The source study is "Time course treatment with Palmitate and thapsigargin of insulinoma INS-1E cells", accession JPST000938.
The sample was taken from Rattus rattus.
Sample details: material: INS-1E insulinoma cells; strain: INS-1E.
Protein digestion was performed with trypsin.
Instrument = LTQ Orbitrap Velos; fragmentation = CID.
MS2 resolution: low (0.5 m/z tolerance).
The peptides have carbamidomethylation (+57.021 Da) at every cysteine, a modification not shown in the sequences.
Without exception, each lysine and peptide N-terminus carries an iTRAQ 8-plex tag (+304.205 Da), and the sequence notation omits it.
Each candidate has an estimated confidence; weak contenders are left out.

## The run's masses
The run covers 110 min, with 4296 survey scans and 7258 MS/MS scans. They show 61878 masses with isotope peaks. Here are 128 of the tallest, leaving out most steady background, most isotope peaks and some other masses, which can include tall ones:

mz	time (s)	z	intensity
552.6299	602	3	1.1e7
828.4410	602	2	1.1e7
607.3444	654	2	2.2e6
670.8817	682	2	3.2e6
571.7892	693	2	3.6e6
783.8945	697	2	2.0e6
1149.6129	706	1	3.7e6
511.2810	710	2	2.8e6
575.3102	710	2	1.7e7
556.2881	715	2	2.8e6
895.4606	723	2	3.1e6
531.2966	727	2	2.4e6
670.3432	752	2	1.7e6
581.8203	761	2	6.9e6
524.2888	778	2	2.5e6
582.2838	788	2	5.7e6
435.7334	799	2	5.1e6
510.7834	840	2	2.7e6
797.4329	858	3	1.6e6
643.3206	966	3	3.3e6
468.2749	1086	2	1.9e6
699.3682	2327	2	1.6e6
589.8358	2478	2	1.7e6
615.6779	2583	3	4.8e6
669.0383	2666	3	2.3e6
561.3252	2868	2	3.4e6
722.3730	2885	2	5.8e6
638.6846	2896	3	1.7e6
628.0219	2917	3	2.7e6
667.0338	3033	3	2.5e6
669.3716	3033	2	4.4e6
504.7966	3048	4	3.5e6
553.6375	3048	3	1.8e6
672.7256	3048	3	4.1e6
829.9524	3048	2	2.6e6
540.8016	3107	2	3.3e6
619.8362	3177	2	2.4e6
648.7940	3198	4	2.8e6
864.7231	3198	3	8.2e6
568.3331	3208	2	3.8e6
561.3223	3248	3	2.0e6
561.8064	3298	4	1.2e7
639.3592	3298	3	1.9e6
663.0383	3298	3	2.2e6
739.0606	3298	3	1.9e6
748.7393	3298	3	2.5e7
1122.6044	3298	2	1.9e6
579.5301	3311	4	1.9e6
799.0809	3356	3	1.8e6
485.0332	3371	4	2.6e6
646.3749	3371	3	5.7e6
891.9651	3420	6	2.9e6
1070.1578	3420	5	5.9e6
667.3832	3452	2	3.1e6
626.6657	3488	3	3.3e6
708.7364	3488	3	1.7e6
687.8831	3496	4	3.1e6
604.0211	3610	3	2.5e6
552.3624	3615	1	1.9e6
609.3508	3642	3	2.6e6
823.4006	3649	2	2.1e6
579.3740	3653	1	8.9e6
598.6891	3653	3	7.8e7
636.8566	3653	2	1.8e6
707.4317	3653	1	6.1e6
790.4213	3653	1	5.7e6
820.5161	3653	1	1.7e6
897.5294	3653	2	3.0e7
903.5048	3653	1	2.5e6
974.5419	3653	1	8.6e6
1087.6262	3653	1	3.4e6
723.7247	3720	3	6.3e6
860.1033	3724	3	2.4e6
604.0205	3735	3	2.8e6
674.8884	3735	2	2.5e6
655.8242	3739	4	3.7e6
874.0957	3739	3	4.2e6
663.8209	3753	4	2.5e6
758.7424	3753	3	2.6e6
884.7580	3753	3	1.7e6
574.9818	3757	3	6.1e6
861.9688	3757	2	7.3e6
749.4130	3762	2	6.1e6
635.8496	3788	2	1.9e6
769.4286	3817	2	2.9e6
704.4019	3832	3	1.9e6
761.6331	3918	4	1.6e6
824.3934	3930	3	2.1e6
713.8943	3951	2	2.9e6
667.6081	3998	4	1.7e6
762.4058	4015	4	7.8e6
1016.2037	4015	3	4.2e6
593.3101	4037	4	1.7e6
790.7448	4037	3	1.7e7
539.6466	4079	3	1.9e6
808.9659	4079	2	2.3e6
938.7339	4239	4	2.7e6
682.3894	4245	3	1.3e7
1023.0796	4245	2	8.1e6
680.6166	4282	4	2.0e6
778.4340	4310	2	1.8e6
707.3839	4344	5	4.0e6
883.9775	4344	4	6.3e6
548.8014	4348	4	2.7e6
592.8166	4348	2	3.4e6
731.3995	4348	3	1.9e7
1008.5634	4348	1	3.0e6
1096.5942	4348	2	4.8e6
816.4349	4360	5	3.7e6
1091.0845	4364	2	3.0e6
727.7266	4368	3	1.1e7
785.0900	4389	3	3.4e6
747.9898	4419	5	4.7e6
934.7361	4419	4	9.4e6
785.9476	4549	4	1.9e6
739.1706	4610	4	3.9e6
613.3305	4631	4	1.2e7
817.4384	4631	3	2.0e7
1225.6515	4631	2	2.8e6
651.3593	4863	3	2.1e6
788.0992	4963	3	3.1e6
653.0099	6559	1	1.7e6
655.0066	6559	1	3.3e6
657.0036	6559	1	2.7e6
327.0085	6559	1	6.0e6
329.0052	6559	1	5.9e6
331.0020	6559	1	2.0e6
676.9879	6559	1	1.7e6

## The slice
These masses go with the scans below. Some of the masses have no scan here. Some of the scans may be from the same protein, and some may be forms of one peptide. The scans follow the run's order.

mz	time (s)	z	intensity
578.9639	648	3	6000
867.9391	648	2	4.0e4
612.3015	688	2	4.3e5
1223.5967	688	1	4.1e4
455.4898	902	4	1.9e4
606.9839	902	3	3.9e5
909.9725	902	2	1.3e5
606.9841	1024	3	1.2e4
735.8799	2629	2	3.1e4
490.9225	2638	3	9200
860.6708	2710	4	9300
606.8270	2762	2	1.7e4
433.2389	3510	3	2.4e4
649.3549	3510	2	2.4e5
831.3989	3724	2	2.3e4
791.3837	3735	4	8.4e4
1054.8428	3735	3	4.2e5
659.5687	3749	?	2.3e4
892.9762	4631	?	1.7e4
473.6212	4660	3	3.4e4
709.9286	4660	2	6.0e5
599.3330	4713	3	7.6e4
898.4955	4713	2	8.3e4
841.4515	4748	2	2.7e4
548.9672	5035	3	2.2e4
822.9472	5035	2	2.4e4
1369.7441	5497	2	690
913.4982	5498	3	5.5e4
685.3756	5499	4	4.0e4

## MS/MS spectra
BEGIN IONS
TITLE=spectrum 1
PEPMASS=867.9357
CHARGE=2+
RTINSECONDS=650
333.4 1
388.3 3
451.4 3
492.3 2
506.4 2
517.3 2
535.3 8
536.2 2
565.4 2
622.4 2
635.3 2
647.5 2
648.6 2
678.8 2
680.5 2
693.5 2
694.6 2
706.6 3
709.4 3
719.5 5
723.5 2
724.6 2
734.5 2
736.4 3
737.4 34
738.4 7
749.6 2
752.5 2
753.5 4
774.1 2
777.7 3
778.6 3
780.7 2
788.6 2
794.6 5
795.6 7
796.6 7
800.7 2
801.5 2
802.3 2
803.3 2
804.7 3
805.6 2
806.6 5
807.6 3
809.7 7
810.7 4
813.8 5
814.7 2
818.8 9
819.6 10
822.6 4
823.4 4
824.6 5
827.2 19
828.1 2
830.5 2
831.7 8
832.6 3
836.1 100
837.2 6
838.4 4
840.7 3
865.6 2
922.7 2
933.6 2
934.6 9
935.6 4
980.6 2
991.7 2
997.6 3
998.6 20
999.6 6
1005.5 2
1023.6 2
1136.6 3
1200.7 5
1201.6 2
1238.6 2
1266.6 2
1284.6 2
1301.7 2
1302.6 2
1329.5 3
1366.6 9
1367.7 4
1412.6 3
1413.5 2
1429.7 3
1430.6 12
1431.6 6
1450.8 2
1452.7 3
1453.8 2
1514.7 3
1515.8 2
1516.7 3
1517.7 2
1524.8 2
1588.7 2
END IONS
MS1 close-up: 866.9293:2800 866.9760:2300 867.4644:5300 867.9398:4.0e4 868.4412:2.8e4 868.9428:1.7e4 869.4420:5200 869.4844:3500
Fragment matches: {"451.4": "y1", "535.3": "b2", "536.2": "b2 13C", "694.6": "y3-H2O", "709.4": "a4", "719.5": "b4-H2O", "737.4": "b4", "738.4": "b4 13C", "794.6": "b5", "795.6": "y4-H2O", "922.7": "b7", "998.6": "y7", "999.6": "y7 13C", "1200.7": "y9", "1201.6": "y9 13C", "1284.6": "b10"}
Peptide call: TESDGAGTM[Oxidation]NK (90%)

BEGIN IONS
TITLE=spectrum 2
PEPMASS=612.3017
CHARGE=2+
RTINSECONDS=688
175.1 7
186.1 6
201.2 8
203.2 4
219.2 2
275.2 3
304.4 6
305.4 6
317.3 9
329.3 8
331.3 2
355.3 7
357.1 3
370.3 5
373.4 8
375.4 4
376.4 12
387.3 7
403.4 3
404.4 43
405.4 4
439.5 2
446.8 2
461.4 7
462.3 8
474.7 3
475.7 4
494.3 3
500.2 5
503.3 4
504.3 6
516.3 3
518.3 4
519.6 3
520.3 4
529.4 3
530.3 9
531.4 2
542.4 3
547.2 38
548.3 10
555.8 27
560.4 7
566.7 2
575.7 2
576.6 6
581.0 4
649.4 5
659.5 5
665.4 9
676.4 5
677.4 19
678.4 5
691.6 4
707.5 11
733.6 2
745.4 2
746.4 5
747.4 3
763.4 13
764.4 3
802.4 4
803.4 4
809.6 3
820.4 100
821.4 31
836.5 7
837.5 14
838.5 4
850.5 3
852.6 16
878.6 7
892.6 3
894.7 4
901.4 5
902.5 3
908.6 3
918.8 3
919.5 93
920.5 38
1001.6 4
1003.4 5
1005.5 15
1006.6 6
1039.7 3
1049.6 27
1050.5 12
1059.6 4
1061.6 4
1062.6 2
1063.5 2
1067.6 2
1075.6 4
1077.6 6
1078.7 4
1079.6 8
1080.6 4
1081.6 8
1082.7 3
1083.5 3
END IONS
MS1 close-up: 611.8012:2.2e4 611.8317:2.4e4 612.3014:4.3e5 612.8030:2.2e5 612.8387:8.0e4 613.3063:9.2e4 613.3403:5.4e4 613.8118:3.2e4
Fragment matches: {"175.1": "y1", "370.3": "y3-NH3", "376.4": "a1", "387.3": "y3", "404.4": "b1", "405.4": "b1 13C", "461.4": "b2", "530.3": "y4-NH3 or b3-H2O", "547.2": "y4", "676.4": "y5", "677.4": "b4", "678.4": "b4 13C", "745.4": "y6-H2O", "763.4": "y6", "764.4": "y6 13C", "802.4": "y7-H2O", "820.4": "y7", "821.4": "y7 13C", "837.5": "b5", "838.5": "b5 13C", "1049.6": "b7", "1050.5": "b7 13C"}
Peptide call: VGSECPDR (95%)

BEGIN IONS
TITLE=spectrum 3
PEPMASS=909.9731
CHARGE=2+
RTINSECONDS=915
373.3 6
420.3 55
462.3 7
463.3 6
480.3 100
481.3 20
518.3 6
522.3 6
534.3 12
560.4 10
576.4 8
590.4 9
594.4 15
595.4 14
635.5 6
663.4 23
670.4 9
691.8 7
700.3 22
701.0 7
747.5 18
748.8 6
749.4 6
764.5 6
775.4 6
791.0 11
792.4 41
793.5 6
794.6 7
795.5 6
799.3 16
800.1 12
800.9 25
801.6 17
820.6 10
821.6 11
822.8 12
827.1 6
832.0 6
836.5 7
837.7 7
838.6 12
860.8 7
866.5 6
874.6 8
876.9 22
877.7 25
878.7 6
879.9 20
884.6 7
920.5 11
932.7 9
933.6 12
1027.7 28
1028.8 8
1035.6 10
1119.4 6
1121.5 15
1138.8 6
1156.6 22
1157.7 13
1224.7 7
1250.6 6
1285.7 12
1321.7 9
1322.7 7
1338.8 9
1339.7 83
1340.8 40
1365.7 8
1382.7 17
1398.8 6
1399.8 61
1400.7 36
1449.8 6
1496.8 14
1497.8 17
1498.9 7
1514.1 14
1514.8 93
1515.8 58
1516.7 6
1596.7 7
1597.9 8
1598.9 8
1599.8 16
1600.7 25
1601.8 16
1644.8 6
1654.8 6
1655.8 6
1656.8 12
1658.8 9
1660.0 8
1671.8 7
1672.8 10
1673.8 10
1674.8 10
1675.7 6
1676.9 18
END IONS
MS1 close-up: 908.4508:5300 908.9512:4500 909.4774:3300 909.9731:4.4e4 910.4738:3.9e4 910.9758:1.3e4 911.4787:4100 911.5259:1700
Fragment matches: {"420.3": "b1", "462.3": "y4-H2O", "480.3": "y4", "481.3": "y4 13C", "534.3": "b2", "635.5": "a3", "663.4": "b3", "670.4": "b6++", "700.3": "y9++", "764.5": "a4", "775.4": "b4-NH3", "792.4": "b4", "793.5": "b4 13C", "1027.7": "y6", "1028.8": "y6 13C", "1156.6": "y7", "1157.7": "y7 13C", "1224.7": "b5", "1285.7": "y8", "1321.7": "b6-H2O", "1339.7": "b6", "1340.8": "b6 13C", "1382.7": "y9-NH3", "1398.8": "a7", "1399.8": "y9", "1400.7": "y9 13C", "1497.8": "b8", "1498.9": "b8 13C", "1644.8": "b9"}
Peptide call: DNEEKDSAFR (99%)

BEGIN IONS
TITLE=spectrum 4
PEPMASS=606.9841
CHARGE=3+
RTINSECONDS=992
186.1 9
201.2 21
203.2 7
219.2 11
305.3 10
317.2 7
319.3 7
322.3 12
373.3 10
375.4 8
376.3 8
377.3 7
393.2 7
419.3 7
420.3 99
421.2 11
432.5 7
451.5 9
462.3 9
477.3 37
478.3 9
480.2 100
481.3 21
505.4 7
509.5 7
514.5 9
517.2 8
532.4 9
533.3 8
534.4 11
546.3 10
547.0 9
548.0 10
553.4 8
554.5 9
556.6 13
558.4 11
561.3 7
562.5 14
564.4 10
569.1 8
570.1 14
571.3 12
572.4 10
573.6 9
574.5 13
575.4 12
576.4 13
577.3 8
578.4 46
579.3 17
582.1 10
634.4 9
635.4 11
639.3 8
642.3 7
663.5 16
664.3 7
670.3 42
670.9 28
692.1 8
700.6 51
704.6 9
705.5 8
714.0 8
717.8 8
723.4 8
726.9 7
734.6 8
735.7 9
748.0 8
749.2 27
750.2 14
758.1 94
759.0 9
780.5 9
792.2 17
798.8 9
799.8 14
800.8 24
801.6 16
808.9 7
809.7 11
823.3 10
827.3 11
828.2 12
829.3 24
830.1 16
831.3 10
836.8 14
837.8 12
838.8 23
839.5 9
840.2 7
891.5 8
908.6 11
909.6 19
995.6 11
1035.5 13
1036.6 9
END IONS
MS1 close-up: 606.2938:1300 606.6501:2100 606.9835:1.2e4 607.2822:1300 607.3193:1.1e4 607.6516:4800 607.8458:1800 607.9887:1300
Same neutral mass as scan 3, in a different charge state. Shared peaks include scan 3's b1, b2, b3, b6++, y4 and y9++.
Fragment matches: {"322.3": "y2", "375.4": "y3-H2O", "393.2": "y3", "420.3": "b1", "421.2": "b1 13C", "462.3": "y4-H2O", "480.2": "y4", "481.3": "y4 13C", "505.4": "y6-H2O++", "514.5": "y6++", "517.2": "b2-NH3", "534.4": "b2", "635.4": "a3", "663.5": "b3", "664.3": "b3 13C", "670.3": "b6++", "700.6": "y9++", "714.0": "b7++"}
Peptide call: DNEEKDSAFR (99%)

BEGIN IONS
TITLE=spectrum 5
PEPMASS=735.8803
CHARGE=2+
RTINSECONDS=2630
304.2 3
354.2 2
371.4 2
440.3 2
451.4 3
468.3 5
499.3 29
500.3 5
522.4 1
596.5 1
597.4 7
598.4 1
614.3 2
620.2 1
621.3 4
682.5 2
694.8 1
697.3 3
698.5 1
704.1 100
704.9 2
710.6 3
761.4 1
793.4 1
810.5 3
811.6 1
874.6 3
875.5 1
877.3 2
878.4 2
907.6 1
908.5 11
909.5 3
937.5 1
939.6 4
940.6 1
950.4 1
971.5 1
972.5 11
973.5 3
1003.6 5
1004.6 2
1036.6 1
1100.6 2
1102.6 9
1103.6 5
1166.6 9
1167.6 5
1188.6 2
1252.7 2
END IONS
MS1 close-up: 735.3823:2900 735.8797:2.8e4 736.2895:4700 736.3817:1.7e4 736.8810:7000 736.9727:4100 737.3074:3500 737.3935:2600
Fragment matches: {"468.3": "b1", "499.3": "y5", "500.3": "y5 13C", "682.5": "a3", "710.6": "b3", "874.6": "y8", "875.5": "y8 13C", "972.5": "b5", "973.5": "b5 13C", "1003.6": "y9", "1004.6": "y9 13C", "1100.6": "b7"}
Peptide call: YEIM[Oxidation]DGAPVR (99%)

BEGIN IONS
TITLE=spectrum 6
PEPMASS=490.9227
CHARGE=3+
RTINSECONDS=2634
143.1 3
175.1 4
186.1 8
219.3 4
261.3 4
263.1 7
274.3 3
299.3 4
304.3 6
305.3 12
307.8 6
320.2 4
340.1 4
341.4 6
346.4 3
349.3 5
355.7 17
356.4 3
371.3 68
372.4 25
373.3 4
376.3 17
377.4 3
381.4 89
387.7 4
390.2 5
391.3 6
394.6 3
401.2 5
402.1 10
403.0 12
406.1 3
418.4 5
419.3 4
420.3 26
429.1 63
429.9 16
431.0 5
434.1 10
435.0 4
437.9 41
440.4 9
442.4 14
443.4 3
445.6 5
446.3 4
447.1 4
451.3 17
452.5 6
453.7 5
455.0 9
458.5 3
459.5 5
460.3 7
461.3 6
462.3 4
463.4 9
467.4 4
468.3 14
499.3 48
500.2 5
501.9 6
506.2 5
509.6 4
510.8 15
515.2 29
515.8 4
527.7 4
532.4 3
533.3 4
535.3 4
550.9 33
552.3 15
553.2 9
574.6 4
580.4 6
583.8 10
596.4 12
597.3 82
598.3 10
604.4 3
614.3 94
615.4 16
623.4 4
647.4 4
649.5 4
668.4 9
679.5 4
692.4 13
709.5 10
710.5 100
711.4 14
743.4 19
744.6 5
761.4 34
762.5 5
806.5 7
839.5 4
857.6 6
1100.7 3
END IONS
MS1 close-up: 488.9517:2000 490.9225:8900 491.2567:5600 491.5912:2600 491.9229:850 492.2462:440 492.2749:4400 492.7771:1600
The same neutral mass as scan 5, at another charge and at about the same time. Shared peaks include that scan's b1, b3, b7 and y5.
Fragment matches: {"175.1": "y1", "274.3": "y2", "307.8": "y6++", "355.7": "b3++", "371.3": "y3", "381.4": "y7++", "437.9": "y8++", "440.4": "a1", "442.4": "y4", "443.4": "y4 13C", "468.3": "b1", "499.3": "y5", "500.2": "y5 13C", "515.2": "b6++", "550.9": "b7++", "596.4": "y6-H2O", "597.3": "b2", "598.3": "b2 13C", "614.3": "y6", "615.4": "y6 13C", "692.4": "b3-H2O", "710.5": "b3", "711.4": "b3 13C", "743.4": "y7-H2O", "761.4": "y7", "762.5": "y7 13C", "839.5": "b4-H2O", "1100.7": "b7"}
Peptide call: YEIM[Oxidation]DGAPVR (99%)

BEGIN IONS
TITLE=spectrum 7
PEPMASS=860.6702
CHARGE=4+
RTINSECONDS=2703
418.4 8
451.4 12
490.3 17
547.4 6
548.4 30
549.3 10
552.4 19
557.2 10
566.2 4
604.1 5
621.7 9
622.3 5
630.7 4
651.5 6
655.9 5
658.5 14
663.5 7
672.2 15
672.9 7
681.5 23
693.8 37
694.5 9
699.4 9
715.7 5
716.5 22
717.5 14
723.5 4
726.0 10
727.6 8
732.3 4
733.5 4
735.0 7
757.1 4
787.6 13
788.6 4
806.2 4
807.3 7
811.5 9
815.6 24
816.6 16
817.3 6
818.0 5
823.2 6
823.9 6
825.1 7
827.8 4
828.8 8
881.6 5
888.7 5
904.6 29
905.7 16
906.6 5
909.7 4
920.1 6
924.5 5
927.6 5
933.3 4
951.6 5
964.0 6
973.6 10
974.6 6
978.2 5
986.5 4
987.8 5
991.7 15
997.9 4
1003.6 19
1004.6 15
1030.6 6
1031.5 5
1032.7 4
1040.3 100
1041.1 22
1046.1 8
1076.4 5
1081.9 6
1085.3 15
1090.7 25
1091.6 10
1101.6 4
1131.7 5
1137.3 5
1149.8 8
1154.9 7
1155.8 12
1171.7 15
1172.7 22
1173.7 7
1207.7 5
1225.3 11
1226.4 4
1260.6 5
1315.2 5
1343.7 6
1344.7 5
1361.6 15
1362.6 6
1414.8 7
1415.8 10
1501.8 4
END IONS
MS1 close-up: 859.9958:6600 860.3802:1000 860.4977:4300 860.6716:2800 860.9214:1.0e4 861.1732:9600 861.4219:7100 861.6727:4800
Fragment matches: {"451.4": "y1", "490.3": "b3", "552.4": "y2", "651.5": "y3", "658.5": "b5", "693.8": "y16+++", "787.6": "b6", "788.6": "b6 13C", "811.5": "y4", "973.6": "b8", "974.6": "b8 13C", "991.7": "y15++", "1030.6": "b9", "1040.3": "y16++", "1085.3": "b20++", "1090.7": "y17++", "1131.7": "b10", "1149.8": "b21++", "1225.3": "y20-H2O++", "1260.6": "b11", "1315.2": "b24++", "1343.7": "b12-H2O", "1344.7": "b12-H2O 13C", "1361.6": "b12", "1362.6": "b12 13C"}
Peptide call: GGAPAEGEGTETPPEASRAVENGCCVTK (99%)

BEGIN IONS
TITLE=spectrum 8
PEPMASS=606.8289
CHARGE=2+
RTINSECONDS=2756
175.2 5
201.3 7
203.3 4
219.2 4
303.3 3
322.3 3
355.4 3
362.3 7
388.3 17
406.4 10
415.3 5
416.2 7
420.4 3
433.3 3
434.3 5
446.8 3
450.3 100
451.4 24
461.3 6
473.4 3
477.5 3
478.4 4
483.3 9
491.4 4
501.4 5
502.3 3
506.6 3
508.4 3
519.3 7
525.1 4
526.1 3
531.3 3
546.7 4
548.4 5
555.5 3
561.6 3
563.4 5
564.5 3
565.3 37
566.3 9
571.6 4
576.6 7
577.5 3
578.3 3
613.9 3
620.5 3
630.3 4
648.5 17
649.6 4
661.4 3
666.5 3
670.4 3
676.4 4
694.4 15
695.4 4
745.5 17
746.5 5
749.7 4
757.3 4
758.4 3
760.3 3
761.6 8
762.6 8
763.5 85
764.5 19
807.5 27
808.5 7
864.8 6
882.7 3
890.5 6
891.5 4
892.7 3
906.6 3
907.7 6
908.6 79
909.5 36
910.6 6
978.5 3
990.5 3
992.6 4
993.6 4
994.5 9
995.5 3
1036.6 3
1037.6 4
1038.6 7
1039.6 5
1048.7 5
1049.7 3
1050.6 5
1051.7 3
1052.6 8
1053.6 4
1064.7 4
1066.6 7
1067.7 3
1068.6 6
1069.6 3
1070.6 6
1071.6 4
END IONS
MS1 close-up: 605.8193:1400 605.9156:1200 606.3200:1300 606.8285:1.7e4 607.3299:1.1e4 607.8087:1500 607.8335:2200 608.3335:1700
Fragment matches: no ion series assigned
Peptide call: not identified

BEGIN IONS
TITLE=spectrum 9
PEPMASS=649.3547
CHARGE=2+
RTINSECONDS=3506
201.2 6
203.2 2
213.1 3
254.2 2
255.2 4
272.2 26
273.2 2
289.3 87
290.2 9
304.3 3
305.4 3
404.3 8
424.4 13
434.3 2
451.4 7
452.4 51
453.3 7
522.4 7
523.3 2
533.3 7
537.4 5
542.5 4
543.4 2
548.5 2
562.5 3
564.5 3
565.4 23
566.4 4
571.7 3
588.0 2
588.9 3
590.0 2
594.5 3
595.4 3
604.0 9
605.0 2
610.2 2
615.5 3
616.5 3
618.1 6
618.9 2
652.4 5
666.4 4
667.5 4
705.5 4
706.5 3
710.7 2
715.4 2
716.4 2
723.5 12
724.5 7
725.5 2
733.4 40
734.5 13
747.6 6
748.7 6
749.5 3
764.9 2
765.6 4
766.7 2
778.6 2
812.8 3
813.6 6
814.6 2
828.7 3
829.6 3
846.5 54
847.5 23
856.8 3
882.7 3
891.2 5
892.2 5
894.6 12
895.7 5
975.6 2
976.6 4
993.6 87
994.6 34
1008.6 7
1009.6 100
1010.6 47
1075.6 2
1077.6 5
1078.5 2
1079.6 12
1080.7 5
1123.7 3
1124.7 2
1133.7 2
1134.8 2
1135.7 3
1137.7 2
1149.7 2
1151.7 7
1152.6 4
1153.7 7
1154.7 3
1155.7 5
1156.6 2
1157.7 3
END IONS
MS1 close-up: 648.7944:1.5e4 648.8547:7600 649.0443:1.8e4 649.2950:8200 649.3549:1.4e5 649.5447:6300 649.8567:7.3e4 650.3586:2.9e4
Fragment matches: {"272.2": "y2-NH3", "289.3": "y2", "404.3": "y3", "424.4": "a1", "452.4": "b1", "453.3": "b1 13C", "533.3": "y4", "537.4": "a2", "565.4": "b2", "566.4": "b2 13C", "652.4": "b3", "715.4": "y6-H2O", "716.4": "y6-NH3", "733.4": "y6", "734.5": "y6 13C", "747.6": "b4-H2O", "765.6": "b4", "766.7": "b4 13C", "846.5": "y7", "847.5": "y7 13C", "894.6": "b5", "895.7": "b5 13C", "1009.6": "b6", "1010.6": "b6 13C", "1123.7": "b7", "1124.7": "b7 13C"}
Peptide call: FISIEDNR (99%)

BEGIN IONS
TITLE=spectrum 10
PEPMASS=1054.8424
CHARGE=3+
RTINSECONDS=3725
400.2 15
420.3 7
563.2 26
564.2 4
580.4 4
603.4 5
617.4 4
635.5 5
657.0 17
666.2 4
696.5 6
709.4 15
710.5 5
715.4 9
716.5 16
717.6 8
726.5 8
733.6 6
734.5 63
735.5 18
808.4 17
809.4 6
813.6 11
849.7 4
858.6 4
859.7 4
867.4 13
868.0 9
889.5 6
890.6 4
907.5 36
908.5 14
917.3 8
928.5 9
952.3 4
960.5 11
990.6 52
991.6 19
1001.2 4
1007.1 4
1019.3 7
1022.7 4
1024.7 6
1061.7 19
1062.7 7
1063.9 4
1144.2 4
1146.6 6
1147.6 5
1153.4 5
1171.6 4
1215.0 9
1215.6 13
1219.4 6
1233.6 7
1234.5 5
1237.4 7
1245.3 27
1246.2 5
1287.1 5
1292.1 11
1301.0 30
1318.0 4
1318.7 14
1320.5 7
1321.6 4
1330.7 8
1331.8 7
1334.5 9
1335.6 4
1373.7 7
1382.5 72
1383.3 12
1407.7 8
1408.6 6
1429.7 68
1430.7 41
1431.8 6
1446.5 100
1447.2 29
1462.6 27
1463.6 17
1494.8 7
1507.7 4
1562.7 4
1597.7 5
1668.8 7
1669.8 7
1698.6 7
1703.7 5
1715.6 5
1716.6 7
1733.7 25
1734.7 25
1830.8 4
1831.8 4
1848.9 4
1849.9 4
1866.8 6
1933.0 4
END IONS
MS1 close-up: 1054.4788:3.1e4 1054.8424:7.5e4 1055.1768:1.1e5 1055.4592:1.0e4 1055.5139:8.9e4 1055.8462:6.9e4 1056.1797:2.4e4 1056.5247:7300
Fragment matches: {"400.2": "y3", "563.2": "y4", "564.2": "y4 13C", "635.5": "b4", "709.4": "y5-NH3", "710.5": "y5-NH3 13C", "715.4": "b12++", "716.5": "b5-H2O", "717.6": "b5-H2O 13C", "726.5": "y5", "734.5": "b5", "735.5": "b5 13C", "813.6": "y6 or b6-H2O", "867.4": "y15++", "917.3": "y16++", "928.5": "y7", "952.3": "y17++", "960.5": "b7", "1061.7": "b8", "1062.7": "b8 13C", "1146.6": "y8", "1147.6": "y8 13C", "1215.0": "y22++", "1233.6": "y9", "1234.5": "y9 13C", "1292.1": "b23-H2O++ or b23-NH3++", "1301.0": "b23++", "1320.5": "y10", "1321.6": "y10 13C", "1330.7": "b11", "1331.8": "b11 13C", "1382.5": "b24++", "1407.7": "y11", "1408.6": "y11 13C", "1429.7": "b12", "1430.7": "b12 13C", "1446.5": "b25++", "1597.7": "b14", "1668.8": "b15", "1669.8": "b15 13C", "1733.7": "y15", "1734.7": "y15 13C"}
Peptide call: AATSVPETPTAVPAASSSSW[Dioxidation]DSYYQPR (90%)

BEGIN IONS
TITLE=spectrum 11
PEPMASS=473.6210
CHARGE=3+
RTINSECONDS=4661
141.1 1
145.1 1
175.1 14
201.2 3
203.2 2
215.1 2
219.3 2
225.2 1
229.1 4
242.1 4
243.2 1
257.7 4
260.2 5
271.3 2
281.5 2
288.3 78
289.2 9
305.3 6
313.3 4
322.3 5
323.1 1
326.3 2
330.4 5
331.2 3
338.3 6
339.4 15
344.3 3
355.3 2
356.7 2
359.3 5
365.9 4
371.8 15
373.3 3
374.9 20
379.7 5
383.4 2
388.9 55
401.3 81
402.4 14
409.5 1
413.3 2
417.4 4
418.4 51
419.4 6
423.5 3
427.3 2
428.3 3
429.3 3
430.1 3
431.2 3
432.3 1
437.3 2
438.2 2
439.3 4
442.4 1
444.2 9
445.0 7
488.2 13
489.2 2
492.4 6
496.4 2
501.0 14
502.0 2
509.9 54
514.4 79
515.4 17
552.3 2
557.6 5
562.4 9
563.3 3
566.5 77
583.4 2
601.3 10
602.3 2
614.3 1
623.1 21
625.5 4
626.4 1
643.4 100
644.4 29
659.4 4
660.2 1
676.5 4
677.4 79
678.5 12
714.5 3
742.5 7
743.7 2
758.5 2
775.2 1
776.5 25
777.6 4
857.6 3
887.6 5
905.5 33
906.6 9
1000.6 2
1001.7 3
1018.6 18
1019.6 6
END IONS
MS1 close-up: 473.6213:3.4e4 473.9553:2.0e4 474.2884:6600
Fragment matches: {"175.1": "y1", "201.2": "y3++", "257.7": "y4++", "288.3": "y2", "322.3": "y5++", "339.4": "b4++", "371.8": "y6++", "388.9": "b5++", "401.3": "y3", "402.4": "y3 13C", "418.4": "b1", "419.4": "b1 13C", "429.3": "y7++", "496.4": "y4-H2O", "501.0": "b7-H2O++ or y9++", "509.9": "b7++", "514.4": "y4", "515.4": "y4 13C", "562.4": "b3", "563.3": "b3 13C", "566.5": "b8++", "623.1": "b9++", "643.4": "y5", "644.4": "y5 13C", "659.4": "b4-H2O", "660.2": "b4-H2O 13C", "677.4": "b4", "678.5": "b4 13C", "742.5": "y6", "743.7": "y6 13C", "758.5": "b5-H2O", "776.5": "b5", "777.6": "b5 13C", "857.6": "y7", "905.5": "b6", "906.6": "b6 13C", "1000.6": "b7-H2O", "1001.7": "y9", "1018.6": "b7", "1019.6": "b7 13C"}
Peptide call: IGSDVELLLR (99%)

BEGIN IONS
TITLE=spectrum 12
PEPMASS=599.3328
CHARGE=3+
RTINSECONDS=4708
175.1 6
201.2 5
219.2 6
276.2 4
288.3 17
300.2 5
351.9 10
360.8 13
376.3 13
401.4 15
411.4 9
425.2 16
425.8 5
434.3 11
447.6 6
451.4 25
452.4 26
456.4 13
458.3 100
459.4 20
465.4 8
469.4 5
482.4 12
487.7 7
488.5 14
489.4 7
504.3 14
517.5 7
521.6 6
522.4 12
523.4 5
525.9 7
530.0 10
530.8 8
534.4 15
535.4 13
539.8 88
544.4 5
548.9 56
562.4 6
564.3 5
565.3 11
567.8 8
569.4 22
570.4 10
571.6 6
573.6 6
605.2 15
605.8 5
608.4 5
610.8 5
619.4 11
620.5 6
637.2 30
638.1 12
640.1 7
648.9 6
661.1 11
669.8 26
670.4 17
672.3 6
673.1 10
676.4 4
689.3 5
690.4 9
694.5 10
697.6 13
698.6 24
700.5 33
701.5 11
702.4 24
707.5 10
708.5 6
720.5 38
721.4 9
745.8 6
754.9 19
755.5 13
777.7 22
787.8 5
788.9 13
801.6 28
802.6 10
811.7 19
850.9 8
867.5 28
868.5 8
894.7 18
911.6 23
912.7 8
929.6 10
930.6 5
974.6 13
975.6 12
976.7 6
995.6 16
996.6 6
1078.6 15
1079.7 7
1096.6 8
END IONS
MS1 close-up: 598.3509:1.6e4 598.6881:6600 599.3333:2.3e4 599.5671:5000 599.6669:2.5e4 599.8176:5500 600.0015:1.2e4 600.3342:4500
Fragment matches: {"175.1": "y1", "201.2": "y3++", "288.3": "y2", "376.3": "b1", "401.4": "y3", "458.3": "y4", "459.4": "y4 13C", "465.4": "y8++", "504.3": "b2", "539.8": "b7-H2O++", "548.9": "b7++", "569.4": "y5-H2O", "619.4": "b3", "661.1": "b9-H2O++", "698.6": "b10++", "700.5": "y6", "701.5": "y6 13C", "720.5": "b4", "721.4": "b4 13C", "754.9": "b11++", "801.6": "y7", "802.6": "y7 13C", "811.7": "b12++", "867.5": "b5", "868.5": "b5 13C", "929.6": "y8", "930.6": "y8 13C", "995.6": "b6", "996.6": "b6 13C", "1078.6": "b7-H2O", "1079.7": "b7-H2O 13C", "1096.6": "b7"}
Peptide call: AQDTFQTIEGIIR (99%)

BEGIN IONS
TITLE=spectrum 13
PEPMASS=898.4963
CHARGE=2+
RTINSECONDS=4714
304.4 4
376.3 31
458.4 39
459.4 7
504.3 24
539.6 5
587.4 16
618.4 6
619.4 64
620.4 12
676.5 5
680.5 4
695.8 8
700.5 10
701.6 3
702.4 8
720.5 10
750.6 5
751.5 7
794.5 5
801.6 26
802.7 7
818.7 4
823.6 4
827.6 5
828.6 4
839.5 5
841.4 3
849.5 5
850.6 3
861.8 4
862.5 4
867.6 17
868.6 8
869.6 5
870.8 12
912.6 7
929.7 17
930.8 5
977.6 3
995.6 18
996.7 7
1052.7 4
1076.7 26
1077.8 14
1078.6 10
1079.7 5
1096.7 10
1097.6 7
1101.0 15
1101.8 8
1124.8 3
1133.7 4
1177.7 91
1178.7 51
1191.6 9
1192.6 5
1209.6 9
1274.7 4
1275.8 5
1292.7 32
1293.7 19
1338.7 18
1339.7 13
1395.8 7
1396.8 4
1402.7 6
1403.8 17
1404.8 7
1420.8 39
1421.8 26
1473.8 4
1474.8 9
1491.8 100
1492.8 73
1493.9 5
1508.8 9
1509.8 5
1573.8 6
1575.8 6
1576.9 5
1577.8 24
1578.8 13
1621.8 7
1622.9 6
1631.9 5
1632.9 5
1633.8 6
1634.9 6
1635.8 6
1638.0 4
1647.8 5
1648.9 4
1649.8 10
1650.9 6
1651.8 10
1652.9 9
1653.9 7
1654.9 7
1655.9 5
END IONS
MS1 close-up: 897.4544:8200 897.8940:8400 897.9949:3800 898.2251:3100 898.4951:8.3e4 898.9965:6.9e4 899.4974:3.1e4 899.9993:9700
Same neutral mass as scan 12, in a different charge state and at about the same time. Recurring here: scan 12's b4, b5, b6, b7, y4, y6, y7 and y8.
Fragment matches: {"376.3": "b1", "458.4": "y4", "459.4": "y4 13C", "504.3": "b2", "587.4": "y5", "619.4": "b3", "620.4": "b3 13C", "700.5": "y6", "701.6": "y6 13C", "702.4": "b4-H2O", "720.5": "b4", "801.6": "y7", "802.7": "y7 13C", "839.5": "a5", "849.5": "b5-H2O", "867.6": "b5", "868.6": "b5 13C", "912.6": "y8-NH3", "929.7": "y8", "930.8": "y8 13C", "977.6": "b6-H2O", "995.6": "b6", "996.7": "b6 13C", "1076.7": "y9", "1077.8": "y9 13C", "1096.7": "b7", "1097.6": "b7 13C", "1177.7": "y10", "1178.7": "y10 13C", "1191.6": "b8-H2O", "1209.6": "b8", "1274.7": "y11-H2O", "1275.8": "y11-NH3", "1292.7": "y11", "1293.7": "y11 13C", "1338.7": "b9", "1339.7": "b9 13C", "1395.8": "b10", "1396.8": "b10 13C", "1402.7": "y12-H2O", "1403.8": "y12-NH3", "1404.8": "y12-NH3 13C", "1420.8": "y12", "1421.8": "y12 13C", "1491.8": "b11-NH3", "1492.8": "b11-NH3 13C", "1508.8": "b11", "1509.8": "b11 13C", "1621.8": "b12", "1622.9": "b12 13C"}
Peptide call: AQDTFQTIEGIIR (99%)

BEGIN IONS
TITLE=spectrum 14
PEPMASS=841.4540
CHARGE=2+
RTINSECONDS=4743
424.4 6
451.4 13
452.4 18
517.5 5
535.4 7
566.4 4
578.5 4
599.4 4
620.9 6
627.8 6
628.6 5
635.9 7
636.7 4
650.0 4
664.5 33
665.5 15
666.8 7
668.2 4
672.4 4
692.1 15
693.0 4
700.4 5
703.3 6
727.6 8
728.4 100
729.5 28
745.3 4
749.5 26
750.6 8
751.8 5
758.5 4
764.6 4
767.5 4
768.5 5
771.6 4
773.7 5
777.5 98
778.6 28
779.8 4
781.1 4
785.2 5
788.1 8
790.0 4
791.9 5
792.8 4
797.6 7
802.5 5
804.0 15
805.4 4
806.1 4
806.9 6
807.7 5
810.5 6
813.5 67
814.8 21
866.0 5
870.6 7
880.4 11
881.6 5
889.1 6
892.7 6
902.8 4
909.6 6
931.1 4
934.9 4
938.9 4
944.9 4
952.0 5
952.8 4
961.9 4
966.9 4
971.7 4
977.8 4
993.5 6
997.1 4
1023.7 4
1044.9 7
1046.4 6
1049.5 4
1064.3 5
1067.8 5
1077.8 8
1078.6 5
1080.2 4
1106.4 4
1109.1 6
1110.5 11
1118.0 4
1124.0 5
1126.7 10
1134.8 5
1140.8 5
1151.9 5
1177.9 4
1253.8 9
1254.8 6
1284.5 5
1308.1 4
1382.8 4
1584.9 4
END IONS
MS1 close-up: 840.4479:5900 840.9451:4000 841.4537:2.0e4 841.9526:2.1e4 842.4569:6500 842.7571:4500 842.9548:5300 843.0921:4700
Fragment matches: no ion series assigned
Peptide call: no peptide assigned

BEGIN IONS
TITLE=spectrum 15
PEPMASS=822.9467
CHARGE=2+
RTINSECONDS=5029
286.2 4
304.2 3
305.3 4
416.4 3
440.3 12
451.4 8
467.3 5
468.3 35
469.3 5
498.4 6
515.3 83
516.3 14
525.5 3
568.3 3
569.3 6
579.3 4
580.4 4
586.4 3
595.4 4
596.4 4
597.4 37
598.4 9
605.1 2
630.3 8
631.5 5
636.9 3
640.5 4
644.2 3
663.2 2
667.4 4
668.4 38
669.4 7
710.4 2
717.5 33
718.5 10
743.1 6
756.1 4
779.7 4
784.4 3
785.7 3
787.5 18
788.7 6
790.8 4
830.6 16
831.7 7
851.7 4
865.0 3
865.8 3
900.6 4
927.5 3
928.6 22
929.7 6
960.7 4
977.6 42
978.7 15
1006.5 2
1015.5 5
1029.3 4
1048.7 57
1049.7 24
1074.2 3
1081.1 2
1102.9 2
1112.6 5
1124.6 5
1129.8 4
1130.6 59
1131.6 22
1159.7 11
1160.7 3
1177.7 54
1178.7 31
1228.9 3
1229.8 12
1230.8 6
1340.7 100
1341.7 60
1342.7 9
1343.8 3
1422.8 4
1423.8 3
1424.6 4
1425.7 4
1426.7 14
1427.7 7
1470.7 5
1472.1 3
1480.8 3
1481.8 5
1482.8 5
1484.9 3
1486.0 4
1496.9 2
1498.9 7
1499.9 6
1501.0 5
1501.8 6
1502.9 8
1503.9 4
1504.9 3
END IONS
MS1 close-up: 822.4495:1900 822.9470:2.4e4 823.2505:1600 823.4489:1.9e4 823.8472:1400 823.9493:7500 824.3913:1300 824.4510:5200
Fragment matches: {"286.2": "y2-NH3", "416.4": "y3", "440.3": "a1", "468.3": "b1", "469.3": "b1 13C", "498.4": "y4-NH3", "515.3": "y4", "516.3": "y4 13C", "569.3": "a2", "579.3": "b2-H2O", "597.4": "b2", "598.4": "b2 13C", "630.3": "y5", "668.4": "b3", "669.4": "b3 13C", "717.5": "y6", "718.5": "y6 13C", "787.5": "a4", "830.6": "y7", "831.7": "y7 13C", "900.6": "a5", "928.6": "b5", "929.7": "b5 13C", "977.6": "y8", "978.7": "y8 13C", "1015.5": "b6", "1048.7": "y9", "1049.7": "y9 13C", "1112.6": "b7-H2O", "1130.6": "b7", "1131.6": "b7 13C", "1159.7": "y10-H2O", "1177.7": "y10", "1178.7": "y10 13C", "1229.8": "b8", "1230.8": "b8 13C", "1470.7": "b10"}
Peptide call: YEAFISDVLQR (99%)

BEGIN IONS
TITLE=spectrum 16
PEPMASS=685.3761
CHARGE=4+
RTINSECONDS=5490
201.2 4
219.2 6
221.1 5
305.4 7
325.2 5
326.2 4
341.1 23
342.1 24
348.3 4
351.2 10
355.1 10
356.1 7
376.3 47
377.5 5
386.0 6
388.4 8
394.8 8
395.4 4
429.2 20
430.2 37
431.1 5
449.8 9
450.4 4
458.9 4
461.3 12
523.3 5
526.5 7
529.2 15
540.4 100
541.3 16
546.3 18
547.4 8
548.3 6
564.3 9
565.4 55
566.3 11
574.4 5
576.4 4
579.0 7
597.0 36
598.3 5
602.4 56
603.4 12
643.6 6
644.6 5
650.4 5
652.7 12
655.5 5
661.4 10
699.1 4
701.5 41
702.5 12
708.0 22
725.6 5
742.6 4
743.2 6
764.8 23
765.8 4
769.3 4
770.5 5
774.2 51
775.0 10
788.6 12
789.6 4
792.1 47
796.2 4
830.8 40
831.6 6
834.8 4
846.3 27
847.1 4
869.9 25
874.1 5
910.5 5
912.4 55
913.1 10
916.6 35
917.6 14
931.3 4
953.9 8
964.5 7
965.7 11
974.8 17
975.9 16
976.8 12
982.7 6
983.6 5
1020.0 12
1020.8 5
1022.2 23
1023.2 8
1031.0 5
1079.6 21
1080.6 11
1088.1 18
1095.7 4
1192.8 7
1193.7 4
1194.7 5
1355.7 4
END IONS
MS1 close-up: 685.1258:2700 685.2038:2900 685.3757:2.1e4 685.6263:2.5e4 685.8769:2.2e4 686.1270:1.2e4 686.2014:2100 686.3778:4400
Fragment matches: {"348.3": "a1", "376.3": "b1", "377.5": "b1 13C", "540.4": "b7++", "565.4": "y2", "566.3": "y2 13C", "574.4": "a3", "597.0": "b8++", "602.4": "b3", "603.4": "b3 13C", "701.5": "b4", "702.5": "b4 13C", "742.6": "b10++", "770.5": "b5-H2O", "774.2": "y10++", "788.6": "b5", "789.6": "b5 13C", "792.1": "b11++", "830.8": "y11++", "912.4": "y12++", "916.6": "b6", "917.6": "b6 13C", "965.7": "b14-H2O++", "974.8": "b14++", "1020.0": "y14++", "1022.2": "b15-H2O++", "1079.6": "b7", "1080.6": "b7 13C", "1192.8": "b8", "1193.7": "b8 13C", "1355.7": "b9"}
Peptide call: APEVSQYIYQVYDSILKN (99%)

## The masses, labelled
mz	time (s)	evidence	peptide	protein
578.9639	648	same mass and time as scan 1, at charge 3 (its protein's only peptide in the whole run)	TESDGAGTM[Oxidation]NK	Numbl (rests on one peptide)
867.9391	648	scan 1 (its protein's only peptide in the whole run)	TESDGAGTM[Oxidation]NK	Numbl (rests on one peptide)
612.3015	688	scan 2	VGSECPDR	Pabpc4
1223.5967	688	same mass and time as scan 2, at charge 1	VGSECPDR	Pabpc4
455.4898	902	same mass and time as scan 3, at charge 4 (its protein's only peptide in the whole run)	DNEEKDSAFR	Tnpo1 (rests on one peptide)
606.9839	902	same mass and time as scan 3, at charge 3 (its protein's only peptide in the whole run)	DNEEKDSAFR	Tnpo1 (rests on one peptide)
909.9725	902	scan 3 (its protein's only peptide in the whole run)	DNEEKDSAFR	Tnpo1 (rests on one peptide)
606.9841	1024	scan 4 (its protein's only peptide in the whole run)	DNEEKDSAFR	Tnpo1 (rests on one peptide)
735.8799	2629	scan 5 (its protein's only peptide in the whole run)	YEIM[Oxidation]DGAPVR	Vps26b (rests on one peptide)
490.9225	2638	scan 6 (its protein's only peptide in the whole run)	YEIM[Oxidation]DGAPVR	Vps26b (rests on one peptide)
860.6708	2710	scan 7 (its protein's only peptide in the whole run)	GGAPAEGEGTETPPEASRAVENGCCVTK	Dnmt3a (rests on one peptide)
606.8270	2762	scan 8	no label	-
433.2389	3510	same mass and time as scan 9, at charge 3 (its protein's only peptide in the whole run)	FISIEDNR	Trmu (rests on one peptide)
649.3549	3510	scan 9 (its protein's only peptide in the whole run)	FISIEDNR	Trmu (rests on one peptide)
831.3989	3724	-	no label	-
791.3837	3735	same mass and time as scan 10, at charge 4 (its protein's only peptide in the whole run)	AATSVPETPTAVPAASSSSW[Dioxidation]DSYYQPR	Abhd16a (rests on one peptide)
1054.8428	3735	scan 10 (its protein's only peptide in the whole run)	AATSVPETPTAVPAASSSSW[Dioxidation]DSYYQPR	Abhd16a (rests on one peptide)
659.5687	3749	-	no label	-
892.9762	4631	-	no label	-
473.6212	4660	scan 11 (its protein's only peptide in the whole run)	IGSDVELLLR	Lyrm7 (rests on one peptide)
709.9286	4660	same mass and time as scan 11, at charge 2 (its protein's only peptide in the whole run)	IGSDVELLLR	Lyrm7 (rests on one peptide)
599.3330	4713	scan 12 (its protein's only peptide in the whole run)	AQDTFQTIEGIIR	Smg1 (rests on one peptide)
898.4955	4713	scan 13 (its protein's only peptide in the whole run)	AQDTFQTIEGIIR	Smg1 (rests on one peptide)
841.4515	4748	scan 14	no label	-
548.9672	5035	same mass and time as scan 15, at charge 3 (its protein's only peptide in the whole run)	YEAFISDVLQR	Uxt (rests on one peptide)
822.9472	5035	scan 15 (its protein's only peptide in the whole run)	YEAFISDVLQR	Uxt (rests on one peptide)
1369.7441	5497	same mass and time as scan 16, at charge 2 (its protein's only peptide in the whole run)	APEVSQYIYQVYDSILKN	Ap2b1 (rests on one peptide)
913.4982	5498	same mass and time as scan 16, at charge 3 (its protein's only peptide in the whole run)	APEVSQYIYQVYDSILKN	Ap2b1 (rests on one peptide)
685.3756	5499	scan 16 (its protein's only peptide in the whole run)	APEVSQYIYQVYDSILKN	Ap2b1 (rests on one peptide)